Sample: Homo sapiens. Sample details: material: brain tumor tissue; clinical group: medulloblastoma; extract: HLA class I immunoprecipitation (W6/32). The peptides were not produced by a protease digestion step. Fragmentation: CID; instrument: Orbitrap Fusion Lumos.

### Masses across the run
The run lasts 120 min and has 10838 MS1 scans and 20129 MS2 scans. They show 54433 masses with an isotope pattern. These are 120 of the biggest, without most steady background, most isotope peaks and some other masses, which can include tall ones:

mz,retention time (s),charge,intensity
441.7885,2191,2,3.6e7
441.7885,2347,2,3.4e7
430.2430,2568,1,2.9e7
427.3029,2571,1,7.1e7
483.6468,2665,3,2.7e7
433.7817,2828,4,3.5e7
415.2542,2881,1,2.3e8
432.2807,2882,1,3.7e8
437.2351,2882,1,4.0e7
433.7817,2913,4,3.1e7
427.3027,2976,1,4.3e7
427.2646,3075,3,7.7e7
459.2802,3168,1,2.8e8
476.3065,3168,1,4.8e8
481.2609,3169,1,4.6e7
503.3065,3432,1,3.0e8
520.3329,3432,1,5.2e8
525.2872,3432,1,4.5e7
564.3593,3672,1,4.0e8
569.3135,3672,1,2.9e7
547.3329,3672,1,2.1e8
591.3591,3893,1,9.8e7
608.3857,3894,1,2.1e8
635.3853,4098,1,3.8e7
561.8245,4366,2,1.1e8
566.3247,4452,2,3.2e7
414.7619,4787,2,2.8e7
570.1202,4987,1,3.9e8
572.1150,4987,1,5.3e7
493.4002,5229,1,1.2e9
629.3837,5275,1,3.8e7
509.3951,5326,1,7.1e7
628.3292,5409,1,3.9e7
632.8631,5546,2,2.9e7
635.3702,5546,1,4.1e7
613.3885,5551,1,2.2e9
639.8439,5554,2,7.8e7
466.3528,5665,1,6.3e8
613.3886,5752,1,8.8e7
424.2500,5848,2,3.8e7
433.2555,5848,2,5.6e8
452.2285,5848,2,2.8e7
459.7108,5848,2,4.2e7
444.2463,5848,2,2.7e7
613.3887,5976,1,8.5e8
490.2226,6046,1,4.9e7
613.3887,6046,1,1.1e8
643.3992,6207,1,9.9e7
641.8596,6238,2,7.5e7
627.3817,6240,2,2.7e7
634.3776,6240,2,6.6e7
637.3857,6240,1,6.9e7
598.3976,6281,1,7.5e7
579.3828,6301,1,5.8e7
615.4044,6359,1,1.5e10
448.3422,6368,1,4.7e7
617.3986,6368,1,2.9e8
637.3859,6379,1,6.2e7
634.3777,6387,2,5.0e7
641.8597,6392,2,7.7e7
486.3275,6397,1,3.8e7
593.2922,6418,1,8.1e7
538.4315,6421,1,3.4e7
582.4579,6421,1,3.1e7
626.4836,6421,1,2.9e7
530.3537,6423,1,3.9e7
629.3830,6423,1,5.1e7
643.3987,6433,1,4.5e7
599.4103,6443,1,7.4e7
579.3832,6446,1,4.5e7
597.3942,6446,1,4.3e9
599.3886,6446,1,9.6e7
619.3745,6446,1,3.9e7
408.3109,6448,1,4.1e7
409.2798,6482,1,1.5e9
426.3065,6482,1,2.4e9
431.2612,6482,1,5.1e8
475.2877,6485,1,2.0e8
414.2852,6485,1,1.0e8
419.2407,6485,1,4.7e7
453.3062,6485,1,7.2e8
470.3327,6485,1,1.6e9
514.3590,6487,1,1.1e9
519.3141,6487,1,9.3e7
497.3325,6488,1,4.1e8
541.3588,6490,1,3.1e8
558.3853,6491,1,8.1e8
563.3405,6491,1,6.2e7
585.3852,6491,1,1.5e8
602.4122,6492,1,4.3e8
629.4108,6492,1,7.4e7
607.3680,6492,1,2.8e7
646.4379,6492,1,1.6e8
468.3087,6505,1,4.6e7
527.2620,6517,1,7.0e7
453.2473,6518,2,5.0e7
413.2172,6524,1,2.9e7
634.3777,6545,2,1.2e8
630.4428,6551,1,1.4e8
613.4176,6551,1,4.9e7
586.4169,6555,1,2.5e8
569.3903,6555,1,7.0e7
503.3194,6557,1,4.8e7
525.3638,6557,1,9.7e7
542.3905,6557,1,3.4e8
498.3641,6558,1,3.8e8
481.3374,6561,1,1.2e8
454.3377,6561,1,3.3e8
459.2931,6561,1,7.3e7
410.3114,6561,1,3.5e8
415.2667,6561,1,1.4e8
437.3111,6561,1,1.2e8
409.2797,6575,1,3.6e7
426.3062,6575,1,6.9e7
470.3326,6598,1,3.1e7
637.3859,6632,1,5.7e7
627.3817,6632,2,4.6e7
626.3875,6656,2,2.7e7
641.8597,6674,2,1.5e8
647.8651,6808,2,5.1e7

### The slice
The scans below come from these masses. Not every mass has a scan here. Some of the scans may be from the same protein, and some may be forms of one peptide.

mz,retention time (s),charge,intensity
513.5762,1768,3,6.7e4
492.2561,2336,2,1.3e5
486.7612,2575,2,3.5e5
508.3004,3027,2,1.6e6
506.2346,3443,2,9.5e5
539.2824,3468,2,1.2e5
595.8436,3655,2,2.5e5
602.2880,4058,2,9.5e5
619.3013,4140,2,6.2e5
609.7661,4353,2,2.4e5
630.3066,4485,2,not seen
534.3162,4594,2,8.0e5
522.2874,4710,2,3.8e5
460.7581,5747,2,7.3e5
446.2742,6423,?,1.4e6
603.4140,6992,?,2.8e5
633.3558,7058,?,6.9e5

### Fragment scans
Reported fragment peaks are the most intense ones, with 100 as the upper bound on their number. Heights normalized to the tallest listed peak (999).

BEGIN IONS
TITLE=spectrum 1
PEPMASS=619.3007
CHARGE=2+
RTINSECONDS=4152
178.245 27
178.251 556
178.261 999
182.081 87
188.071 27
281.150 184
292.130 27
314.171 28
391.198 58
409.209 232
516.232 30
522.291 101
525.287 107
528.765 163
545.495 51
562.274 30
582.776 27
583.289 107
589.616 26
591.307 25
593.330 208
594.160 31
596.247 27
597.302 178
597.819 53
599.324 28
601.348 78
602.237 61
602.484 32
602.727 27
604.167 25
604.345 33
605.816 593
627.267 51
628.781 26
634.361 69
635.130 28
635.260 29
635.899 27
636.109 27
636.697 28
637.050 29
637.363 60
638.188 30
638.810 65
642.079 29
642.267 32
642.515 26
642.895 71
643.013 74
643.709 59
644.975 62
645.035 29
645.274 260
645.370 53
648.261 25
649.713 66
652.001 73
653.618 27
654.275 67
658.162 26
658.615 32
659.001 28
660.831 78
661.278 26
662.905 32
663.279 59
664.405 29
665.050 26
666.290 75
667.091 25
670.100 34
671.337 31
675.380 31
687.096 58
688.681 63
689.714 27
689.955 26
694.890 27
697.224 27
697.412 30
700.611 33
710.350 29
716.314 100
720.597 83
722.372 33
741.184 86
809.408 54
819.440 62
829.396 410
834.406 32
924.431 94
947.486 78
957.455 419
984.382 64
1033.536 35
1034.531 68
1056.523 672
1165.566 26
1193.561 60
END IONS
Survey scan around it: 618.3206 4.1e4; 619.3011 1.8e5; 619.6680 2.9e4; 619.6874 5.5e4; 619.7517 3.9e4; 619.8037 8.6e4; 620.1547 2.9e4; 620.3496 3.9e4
Interpreted peaks: 182.081 y1; 281.150 y2; 314.171 b3; 391.198 y3-H2O; 409.209 y3; 516.232 b5; 522.291 y4; 593.330 y5; 627.267 b6-H2O; 645.274 b6; 716.314 b7; 722.372 y6; 809.408 y7; 829.396 b8; 924.431 y8; 957.455 b9; 1056.523 b10
Putative IDs:
* DVVDSEALQVY | 99%

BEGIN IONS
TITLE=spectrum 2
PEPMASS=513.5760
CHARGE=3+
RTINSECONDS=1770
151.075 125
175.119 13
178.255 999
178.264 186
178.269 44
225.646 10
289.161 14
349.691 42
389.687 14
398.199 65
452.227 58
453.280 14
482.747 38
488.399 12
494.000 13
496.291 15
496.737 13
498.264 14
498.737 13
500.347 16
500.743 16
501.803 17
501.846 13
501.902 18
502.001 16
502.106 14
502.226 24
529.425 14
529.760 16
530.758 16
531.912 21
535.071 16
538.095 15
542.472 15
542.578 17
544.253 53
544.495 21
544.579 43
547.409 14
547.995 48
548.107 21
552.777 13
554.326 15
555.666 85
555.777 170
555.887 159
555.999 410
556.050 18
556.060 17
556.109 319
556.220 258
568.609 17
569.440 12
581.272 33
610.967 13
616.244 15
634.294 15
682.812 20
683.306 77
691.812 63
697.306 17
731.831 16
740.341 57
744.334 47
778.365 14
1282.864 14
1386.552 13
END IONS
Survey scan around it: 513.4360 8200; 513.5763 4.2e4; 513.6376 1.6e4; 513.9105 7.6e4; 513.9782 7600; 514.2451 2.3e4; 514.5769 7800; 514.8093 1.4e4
Interpreted peaks: 175.119 y1; 289.161 y2; 389.687 b6-NH3++; 398.199 b6++; 452.227 y3; 544.253 b8++; 581.272 y4; 682.812 b10++; 691.812 y10++; 744.334 y5; 778.365 b6-NH3
Putative IDs:
* RFYGRDYEYNR | 90%

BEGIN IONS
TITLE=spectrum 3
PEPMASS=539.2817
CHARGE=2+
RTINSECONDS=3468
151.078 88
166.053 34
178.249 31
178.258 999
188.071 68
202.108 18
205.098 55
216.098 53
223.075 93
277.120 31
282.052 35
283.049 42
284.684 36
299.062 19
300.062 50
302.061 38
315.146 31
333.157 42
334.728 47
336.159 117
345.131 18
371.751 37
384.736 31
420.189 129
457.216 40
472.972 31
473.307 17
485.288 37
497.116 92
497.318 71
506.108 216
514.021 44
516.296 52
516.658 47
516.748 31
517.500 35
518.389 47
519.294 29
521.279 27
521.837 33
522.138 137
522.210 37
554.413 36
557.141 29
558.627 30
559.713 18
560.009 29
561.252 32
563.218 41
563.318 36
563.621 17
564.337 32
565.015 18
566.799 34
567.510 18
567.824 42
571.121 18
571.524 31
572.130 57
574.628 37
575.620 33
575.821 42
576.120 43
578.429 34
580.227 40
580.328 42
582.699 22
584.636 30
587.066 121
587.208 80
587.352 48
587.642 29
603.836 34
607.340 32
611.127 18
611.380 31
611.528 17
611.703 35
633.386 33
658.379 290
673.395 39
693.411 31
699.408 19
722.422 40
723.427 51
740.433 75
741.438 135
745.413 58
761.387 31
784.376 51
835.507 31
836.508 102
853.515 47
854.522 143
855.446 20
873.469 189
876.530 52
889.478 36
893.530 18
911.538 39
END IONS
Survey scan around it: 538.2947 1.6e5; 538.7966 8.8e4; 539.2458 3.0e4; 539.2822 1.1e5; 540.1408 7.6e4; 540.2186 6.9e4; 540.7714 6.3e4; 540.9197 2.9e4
Interpreted peaks: 205.098 y1; 315.146 y2-H2O; 333.157 y2; 420.189 y3; 658.379 b6; 745.413 b7; 761.387 y6; 873.469 b8; 889.478 y7
Putative IDs:
* STKDLLSQW | 90%

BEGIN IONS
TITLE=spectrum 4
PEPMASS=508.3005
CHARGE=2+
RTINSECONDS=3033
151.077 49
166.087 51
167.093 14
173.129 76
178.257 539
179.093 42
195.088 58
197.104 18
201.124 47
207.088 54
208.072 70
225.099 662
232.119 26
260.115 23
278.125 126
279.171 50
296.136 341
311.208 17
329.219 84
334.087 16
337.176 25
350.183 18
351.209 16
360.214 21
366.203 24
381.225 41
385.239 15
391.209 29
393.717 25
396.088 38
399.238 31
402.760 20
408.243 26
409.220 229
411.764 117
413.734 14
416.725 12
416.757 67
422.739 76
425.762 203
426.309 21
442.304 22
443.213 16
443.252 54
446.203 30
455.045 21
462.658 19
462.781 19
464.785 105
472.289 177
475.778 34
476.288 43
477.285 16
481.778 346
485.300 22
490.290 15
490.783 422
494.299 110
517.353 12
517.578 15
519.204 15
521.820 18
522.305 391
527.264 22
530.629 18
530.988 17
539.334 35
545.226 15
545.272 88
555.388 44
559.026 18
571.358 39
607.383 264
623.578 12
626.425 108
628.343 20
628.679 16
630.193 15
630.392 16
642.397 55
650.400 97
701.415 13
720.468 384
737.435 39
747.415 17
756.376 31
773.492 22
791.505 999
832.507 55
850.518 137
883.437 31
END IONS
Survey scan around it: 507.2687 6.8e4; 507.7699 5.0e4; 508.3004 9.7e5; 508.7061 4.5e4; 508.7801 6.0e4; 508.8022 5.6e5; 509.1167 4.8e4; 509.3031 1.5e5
Interpreted peaks: 166.087 y1; 173.129 int(SL-CO); 197.104 a2; 201.124 int(SL); 207.088 b2-H2O; 225.099 b2; 278.125 b3-H2O; 279.171 y2; 296.136 b3; 311.208 int(IKS-H2O); 329.219 int(IKS); 360.214 b7-H2O++; 366.203 y3; 381.225 a4; 391.209 b4-H2O; 409.220 b4; 416.757 b8-H2O++; 425.762 b8++; 426.309 int(ALIK); 442.304 int(LIKS); 464.785 y8++; 476.288 y4-H2O; 494.299 y4; 522.305 b5; 607.383 y5; 650.400 b6; 720.468 y6; 737.435 b7; 773.492 y7-H2O; 791.505 y7; 832.507 b8-H2O; 850.518 b8
Putative IDs:
* SHALIKSLF | 99%

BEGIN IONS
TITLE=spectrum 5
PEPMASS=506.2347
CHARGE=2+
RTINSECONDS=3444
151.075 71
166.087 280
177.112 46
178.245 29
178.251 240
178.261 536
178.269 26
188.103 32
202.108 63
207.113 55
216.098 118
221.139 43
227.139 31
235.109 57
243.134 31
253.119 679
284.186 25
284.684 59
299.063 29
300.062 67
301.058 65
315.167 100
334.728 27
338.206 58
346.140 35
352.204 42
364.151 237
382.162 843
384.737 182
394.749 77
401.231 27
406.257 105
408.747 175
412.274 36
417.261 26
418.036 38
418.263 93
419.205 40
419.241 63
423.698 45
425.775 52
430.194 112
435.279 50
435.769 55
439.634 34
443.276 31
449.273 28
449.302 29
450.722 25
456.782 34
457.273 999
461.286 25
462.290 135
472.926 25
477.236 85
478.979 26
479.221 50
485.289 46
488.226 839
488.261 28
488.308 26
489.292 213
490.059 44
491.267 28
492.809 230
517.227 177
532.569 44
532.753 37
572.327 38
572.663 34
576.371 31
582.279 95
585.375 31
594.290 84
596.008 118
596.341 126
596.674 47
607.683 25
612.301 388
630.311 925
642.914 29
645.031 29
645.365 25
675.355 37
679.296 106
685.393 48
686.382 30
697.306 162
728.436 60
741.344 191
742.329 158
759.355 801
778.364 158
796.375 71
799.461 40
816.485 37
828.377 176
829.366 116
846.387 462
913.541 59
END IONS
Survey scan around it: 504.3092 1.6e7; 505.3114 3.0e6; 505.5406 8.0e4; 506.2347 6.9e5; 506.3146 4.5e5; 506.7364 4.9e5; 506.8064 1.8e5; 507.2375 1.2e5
Interpreted peaks: 166.087 y1; 188.103 a2; 216.098 b2; 235.109 y2-H2O; 243.134 int(IE); 253.119 y2; 315.167 b3; 364.151 y3-H2O; 382.162 y3; 430.194 b4; 477.236 y4-H2O; 517.227 b5; 582.279 y5; 612.301 b6-H2O; 630.311 b6; 679.296 y6-H2O; 697.306 y6; 741.344 b7-H2O; 742.329 b7-NH3; 759.355 b7; 778.364 y7-H2O; 796.375 y7; 828.377 b8-H2O; 829.366 b8-NH3; 846.387 b8
Putative IDs:
* NTVDSIESF | 99%

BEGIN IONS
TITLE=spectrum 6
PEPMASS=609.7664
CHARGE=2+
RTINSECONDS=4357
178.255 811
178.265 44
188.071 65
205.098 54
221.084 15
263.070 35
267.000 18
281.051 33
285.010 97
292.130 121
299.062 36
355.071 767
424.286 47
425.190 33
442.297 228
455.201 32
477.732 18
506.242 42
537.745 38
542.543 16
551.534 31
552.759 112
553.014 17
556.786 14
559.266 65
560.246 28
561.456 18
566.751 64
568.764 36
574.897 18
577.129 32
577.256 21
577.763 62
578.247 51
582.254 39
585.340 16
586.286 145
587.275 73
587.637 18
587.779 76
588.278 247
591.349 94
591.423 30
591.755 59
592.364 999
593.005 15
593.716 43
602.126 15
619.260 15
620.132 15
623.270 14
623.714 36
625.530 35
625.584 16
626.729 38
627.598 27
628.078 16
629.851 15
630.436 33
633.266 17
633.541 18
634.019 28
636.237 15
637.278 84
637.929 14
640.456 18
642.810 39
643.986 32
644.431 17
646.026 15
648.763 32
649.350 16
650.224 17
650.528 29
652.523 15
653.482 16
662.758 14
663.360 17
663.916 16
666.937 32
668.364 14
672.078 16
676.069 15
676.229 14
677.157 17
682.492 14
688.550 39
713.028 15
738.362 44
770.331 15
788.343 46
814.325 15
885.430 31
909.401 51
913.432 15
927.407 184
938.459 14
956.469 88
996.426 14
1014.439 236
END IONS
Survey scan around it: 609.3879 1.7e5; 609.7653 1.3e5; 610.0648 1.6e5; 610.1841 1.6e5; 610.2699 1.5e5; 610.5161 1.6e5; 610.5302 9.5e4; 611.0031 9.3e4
Interpreted peaks: 205.098 b2; 292.130 y2; 770.331 y5-H2O; 788.343 y5; 909.401 b7-H2O; 927.407 b7; 996.426 b8-H2O; 1014.439 b8
Putative IDs:
* GFPEFWYSW | 90%

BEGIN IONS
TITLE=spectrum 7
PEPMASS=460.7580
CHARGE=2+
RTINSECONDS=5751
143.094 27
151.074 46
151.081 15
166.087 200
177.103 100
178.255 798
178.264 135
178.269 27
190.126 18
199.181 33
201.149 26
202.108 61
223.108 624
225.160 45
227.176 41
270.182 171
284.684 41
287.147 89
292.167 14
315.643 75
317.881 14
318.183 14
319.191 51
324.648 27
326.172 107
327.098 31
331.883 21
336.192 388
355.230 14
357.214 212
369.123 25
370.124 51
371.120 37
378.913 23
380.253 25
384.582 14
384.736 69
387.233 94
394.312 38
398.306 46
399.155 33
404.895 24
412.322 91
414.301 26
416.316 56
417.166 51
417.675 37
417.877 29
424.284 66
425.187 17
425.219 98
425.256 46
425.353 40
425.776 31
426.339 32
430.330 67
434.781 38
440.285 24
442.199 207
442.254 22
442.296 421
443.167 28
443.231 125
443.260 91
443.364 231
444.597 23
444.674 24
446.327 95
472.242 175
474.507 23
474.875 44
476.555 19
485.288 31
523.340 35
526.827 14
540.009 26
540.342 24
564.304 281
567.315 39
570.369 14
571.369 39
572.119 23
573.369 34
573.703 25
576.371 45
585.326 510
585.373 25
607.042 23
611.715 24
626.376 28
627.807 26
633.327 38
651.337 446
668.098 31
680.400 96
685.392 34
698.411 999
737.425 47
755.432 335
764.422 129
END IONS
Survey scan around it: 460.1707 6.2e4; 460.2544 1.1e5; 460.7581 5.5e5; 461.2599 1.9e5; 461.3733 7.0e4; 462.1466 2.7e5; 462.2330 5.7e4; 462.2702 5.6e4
Interpreted peaks: 166.087 y1; 199.181 int(LL-CO); 223.108 y2; 227.176 int(LL); 270.182 b3; 318.183 y3-H2O; 336.192 y3; 357.214 b4; 472.242 b5; 564.304 y5; 567.315 b6-H2O; 585.326 b6; 633.327 y6-H2O; 651.337 y6; 680.400 b7-H2O; 698.411 b7; 737.425 b8-H2O; 755.432 b8; 764.422 y7
Putative IDs:
* GVISDLLGF | 99%

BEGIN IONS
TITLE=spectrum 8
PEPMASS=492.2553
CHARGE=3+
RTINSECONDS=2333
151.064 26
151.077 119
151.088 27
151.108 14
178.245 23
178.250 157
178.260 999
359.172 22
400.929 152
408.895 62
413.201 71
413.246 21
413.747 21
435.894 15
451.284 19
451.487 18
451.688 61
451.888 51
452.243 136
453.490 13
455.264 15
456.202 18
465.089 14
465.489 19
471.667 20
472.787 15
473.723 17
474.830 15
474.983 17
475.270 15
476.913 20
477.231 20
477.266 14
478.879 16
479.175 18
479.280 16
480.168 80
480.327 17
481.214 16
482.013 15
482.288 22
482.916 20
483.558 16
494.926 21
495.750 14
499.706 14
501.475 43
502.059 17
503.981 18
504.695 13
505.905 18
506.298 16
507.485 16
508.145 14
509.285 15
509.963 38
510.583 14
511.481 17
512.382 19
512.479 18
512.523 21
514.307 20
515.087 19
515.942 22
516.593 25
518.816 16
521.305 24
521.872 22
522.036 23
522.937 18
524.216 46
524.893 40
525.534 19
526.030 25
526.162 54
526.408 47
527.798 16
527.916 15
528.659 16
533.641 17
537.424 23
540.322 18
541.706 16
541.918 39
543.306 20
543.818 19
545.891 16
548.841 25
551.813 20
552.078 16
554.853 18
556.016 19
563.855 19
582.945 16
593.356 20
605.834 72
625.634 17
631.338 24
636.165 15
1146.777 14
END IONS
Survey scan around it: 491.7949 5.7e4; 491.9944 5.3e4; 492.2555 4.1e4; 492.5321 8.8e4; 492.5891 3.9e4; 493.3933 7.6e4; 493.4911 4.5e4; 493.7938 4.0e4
Interpreted peaks: nothing assigned
Putative IDs: no peptide assigned

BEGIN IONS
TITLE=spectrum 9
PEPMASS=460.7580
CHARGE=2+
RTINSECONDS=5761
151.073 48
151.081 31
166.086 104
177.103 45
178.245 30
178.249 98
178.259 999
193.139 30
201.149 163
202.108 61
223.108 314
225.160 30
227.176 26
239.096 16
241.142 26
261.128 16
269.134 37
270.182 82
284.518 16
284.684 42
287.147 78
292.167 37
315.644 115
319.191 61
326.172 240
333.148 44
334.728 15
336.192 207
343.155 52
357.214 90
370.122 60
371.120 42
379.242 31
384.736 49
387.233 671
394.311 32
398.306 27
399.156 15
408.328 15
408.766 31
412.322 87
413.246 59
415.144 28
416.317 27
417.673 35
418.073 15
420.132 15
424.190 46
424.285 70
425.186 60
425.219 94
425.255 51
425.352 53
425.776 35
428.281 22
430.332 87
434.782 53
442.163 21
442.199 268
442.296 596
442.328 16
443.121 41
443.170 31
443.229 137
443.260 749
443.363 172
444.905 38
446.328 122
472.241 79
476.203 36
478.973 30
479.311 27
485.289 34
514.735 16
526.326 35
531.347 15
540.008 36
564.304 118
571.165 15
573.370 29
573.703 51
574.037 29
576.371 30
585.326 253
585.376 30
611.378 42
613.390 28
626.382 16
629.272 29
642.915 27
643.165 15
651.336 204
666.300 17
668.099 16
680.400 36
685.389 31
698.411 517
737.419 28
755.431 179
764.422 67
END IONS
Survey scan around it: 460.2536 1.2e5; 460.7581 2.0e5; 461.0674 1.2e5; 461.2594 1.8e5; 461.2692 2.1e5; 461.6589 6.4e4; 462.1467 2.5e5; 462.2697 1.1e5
Same precursor as scan 7 and at about the same time. The peaks in common include that scan's b7, b8, y1, y2, y3, y5, y6 and y7.
Interpreted peaks: 166.086 y1; 223.108 y2; 270.182 b3; 336.192 y3; 357.214 b4; 472.241 b5; 564.304 y5; 585.326 b6; 651.336 y6; 680.400 b7-H2O; 698.411 b7; 737.419 b8-H2O; 755.431 b8; 764.422 y7
Putative IDs:
* GVISDLLGF | 99%

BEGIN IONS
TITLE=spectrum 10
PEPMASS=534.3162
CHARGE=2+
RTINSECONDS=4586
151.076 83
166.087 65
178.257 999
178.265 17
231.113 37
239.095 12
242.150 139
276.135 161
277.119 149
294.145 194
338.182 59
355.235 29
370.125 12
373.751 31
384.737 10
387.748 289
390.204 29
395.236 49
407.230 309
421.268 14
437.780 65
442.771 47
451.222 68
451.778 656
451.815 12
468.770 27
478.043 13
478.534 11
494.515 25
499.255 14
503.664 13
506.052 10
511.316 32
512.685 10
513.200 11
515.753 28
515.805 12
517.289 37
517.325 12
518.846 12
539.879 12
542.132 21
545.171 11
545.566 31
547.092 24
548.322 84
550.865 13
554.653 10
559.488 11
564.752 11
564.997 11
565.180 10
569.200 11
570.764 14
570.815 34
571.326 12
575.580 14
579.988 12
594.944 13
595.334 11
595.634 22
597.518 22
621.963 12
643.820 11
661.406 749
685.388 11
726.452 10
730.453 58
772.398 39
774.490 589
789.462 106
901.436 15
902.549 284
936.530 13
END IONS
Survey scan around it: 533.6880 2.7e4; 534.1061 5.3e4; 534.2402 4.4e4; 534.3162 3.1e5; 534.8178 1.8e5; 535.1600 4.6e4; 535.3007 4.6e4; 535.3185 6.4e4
Interpreted peaks: 166.087 y1; 242.150 int(IQ); 276.135 y2-H2O; 277.119 y2-NH3; 294.145 y2; 338.182 b3; 355.235 int(IIQ); 387.748 b7++; 390.204 y3-NH3; 407.230 y3; 442.771 b8-H2O++; 451.778 b8++; 548.322 b5; 661.406 b6; 730.453 y6; 774.490 b7; 902.549 b8
Putative IDs:
* SHIPLIIQF | 99%

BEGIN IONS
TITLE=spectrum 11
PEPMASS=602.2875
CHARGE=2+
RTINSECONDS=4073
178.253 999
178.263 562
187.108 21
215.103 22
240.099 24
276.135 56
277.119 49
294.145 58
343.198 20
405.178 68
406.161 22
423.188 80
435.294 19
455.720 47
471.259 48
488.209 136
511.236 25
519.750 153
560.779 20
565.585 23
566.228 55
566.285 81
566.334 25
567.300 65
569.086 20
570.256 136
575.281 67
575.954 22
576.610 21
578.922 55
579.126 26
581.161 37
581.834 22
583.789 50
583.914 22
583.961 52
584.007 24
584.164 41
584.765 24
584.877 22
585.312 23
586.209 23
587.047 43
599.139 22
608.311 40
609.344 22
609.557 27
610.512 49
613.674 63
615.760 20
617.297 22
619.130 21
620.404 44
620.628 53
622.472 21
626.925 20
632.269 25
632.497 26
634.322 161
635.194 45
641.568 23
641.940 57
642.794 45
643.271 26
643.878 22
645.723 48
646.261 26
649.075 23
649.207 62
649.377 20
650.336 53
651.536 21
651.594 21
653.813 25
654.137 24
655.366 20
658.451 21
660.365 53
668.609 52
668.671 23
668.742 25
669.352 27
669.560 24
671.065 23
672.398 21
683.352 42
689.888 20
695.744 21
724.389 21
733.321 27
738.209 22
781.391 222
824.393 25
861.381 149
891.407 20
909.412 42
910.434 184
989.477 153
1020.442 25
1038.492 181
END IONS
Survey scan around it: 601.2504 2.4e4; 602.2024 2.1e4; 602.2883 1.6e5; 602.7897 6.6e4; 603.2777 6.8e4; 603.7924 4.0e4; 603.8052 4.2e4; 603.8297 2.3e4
Interpreted peaks: 187.108 a2; 215.103 b2; 276.135 y2-H2O; 277.119 y2-NH3; 294.145 y2; 343.198 b3; 405.178 y3-H2O; 406.161 y3-NH3; 423.188 y3; 455.720 b7++; 471.259 b4; 511.236 b8-NH3++; 519.750 b8++; 570.256 y4; 617.297 b5-NH3; 634.322 b5; 733.321 y5; 781.391 b6; 861.381 y6; 910.434 b7; 989.477 y7; 1038.492 b8
Putative IDs:
* DVKQYFEQF | 99%

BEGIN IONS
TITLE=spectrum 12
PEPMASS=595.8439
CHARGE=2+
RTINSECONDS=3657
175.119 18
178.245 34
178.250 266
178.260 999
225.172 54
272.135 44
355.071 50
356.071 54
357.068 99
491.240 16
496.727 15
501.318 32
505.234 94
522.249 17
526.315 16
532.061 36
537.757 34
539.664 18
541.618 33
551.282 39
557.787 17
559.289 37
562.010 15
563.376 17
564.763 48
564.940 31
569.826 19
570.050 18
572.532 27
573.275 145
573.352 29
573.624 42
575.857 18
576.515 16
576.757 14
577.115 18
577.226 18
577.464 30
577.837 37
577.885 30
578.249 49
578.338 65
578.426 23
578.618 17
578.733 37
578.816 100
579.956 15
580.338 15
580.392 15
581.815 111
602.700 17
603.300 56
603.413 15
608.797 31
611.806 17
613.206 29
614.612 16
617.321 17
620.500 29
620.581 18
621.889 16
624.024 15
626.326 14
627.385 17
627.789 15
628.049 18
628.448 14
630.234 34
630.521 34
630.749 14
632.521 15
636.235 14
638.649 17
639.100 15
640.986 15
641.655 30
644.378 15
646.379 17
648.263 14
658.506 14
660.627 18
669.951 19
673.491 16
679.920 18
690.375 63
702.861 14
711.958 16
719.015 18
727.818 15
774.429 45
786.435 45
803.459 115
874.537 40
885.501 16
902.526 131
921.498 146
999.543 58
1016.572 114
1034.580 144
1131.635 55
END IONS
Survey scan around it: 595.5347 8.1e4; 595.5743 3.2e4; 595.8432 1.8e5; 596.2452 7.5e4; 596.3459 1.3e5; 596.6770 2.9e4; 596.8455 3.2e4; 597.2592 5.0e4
Interpreted peaks: 175.119 y1; 272.135 y2-NH3; 501.318 y4; 690.375 b5; 774.429 y6; 786.435 b6-NH3; 803.459 b6; 874.537 a7; 885.501 b7-NH3; 902.526 b7; 921.498 y7; 999.543 b8-NH3; 1016.572 b8; 1034.580 y8
Putative IDs:
* RLFSWLVNR | 95%

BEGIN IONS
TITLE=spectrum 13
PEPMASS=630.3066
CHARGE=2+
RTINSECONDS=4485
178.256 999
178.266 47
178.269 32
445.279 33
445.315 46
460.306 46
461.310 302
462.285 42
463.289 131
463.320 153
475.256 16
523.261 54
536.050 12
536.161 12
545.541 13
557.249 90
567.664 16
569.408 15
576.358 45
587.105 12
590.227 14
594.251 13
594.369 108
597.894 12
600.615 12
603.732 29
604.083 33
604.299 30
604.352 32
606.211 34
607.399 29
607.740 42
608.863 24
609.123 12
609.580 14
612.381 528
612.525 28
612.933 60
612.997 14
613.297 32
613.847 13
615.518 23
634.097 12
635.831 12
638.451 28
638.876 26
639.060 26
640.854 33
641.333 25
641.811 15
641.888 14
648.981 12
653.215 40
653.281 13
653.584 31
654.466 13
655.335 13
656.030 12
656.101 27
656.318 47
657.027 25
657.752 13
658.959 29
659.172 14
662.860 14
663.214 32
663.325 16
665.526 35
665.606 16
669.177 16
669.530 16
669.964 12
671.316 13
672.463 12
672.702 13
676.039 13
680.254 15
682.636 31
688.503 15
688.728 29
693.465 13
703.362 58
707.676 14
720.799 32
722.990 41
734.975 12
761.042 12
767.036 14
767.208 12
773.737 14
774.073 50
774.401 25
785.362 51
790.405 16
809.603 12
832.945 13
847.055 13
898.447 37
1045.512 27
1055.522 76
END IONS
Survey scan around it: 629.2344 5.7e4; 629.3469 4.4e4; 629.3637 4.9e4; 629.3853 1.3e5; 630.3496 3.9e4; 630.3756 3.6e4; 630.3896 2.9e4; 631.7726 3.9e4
Interpreted peaks: 475.256 b4; 523.261 y8++; 557.249 y4; 604.299 b5; 656.318 y5; 703.362 b6; 785.362 y6; 790.405 b7; 898.447 y7; 1045.512 y8; 1055.522 b9
Putative IDs:
* DVFLEVSQHW | 90%

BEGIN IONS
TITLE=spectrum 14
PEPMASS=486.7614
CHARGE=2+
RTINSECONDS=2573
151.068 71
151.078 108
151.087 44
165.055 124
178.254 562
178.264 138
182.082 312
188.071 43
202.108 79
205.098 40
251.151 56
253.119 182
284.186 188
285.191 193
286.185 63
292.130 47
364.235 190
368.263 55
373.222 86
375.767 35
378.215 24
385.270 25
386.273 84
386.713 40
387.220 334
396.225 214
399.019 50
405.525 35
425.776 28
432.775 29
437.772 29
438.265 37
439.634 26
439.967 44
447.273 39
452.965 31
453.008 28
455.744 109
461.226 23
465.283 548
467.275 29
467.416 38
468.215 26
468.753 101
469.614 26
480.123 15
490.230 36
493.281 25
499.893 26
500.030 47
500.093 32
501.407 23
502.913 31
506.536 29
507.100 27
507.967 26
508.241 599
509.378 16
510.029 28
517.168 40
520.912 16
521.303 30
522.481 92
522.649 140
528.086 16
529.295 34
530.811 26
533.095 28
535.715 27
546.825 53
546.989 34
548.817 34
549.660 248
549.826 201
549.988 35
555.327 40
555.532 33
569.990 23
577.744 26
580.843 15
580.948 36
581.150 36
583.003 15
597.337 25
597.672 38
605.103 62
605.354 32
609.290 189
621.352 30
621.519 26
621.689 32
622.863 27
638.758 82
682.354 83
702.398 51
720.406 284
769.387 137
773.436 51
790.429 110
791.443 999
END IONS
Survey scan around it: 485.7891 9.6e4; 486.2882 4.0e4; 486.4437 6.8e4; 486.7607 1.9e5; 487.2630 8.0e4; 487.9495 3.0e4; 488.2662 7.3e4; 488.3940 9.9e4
Interpreted peaks: 182.082 y1; 251.151 b2; 253.119 y2; 364.235 b3; 387.220 b8-H2O++; 396.225 b8++; 447.273 b4-H2O; 465.283 b4; 490.230 y5-H2O; 508.241 y5; 609.290 y6; 702.398 b7-H2O; 720.406 b7; 773.436 b8-H2O; 791.443 b8
Putative IDs:
* LHITPGTAY | 99%

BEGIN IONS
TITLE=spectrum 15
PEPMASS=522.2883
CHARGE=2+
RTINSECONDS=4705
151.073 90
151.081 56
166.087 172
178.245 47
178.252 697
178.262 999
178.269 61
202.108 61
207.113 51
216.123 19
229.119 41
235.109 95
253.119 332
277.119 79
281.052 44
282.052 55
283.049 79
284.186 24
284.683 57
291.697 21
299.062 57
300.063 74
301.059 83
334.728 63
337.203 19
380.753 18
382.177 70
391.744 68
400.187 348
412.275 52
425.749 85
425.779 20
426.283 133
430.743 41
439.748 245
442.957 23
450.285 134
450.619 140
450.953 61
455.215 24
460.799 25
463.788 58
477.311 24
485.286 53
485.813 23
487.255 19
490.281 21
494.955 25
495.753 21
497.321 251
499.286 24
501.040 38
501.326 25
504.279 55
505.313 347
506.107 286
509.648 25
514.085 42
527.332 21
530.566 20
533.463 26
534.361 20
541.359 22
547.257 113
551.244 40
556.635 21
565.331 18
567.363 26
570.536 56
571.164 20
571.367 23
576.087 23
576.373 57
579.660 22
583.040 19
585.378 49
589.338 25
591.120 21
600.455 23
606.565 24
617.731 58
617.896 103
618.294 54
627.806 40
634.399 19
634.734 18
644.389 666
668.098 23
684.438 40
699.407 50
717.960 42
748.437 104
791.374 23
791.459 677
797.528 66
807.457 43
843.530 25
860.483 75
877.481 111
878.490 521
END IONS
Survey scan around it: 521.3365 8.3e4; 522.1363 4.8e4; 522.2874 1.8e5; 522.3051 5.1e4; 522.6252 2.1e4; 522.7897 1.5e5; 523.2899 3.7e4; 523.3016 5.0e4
Interpreted peaks: 166.087 y1; 235.109 y2-H2O; 253.119 y2; 382.177 y3-H2O; 400.187 y3; 426.283 b4; 430.743 b8-H2O++; 439.748 b8++; 497.321 b5; 547.257 y4; 618.294 y5; 644.389 b6; 791.459 b7; 860.483 b8-H2O; 878.490 b8
Putative IDs:
* GRIVAFFSF | 99%

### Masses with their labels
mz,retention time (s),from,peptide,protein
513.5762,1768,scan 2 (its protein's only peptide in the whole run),RFYGRDYEYNR,HNRNPUL2 (rests on one peptide)
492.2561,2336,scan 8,unassigned,-
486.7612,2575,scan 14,LHITPGTAY,BCL2L1
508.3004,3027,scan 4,SHALIKSLF,MYO1B
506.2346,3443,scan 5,NTVDSIESF,SMU1
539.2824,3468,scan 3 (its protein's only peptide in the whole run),STKDLLSQW,SLC25A35 (rests on one peptide)
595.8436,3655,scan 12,RLFSWLVNR,MYO1B (or a close relative)
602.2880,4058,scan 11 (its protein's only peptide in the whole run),DVKQYFEQF,MSI1 (or a close relative) (rests on one peptide)
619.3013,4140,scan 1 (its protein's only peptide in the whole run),DVVDSEALQVY,HDLBP (rests on one peptide)
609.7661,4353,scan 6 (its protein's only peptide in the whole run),GFPEFWYSW,EPHX4 (rests on one peptide)
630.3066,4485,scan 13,DVFLEVSQHW,DNASE1L1
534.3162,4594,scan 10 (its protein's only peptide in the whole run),SHIPLIIQF,MX1 (rests on one peptide)
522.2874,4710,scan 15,GRIVAFFSF,BCL2L1
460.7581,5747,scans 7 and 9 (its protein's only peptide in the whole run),GVISDLLGF,PHTF2 (or a close relative) (rests on one peptide)
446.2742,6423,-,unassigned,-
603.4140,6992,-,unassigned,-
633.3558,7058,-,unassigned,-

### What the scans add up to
- Scans 4 and 12: 2 peptides of Unconventional myosin-Ib (MYO1B, O43795). These scans cover residues 359-367 and 546-554 of its 1136 residues. 1 of the peptides could also come from a close relative.
- Scans 14 and 15: 2 peptides of Bcl-2-like protein 1 (BCL2L1, Q07817). These scans cover residues 112-120 and 138-146 of its 233 residues.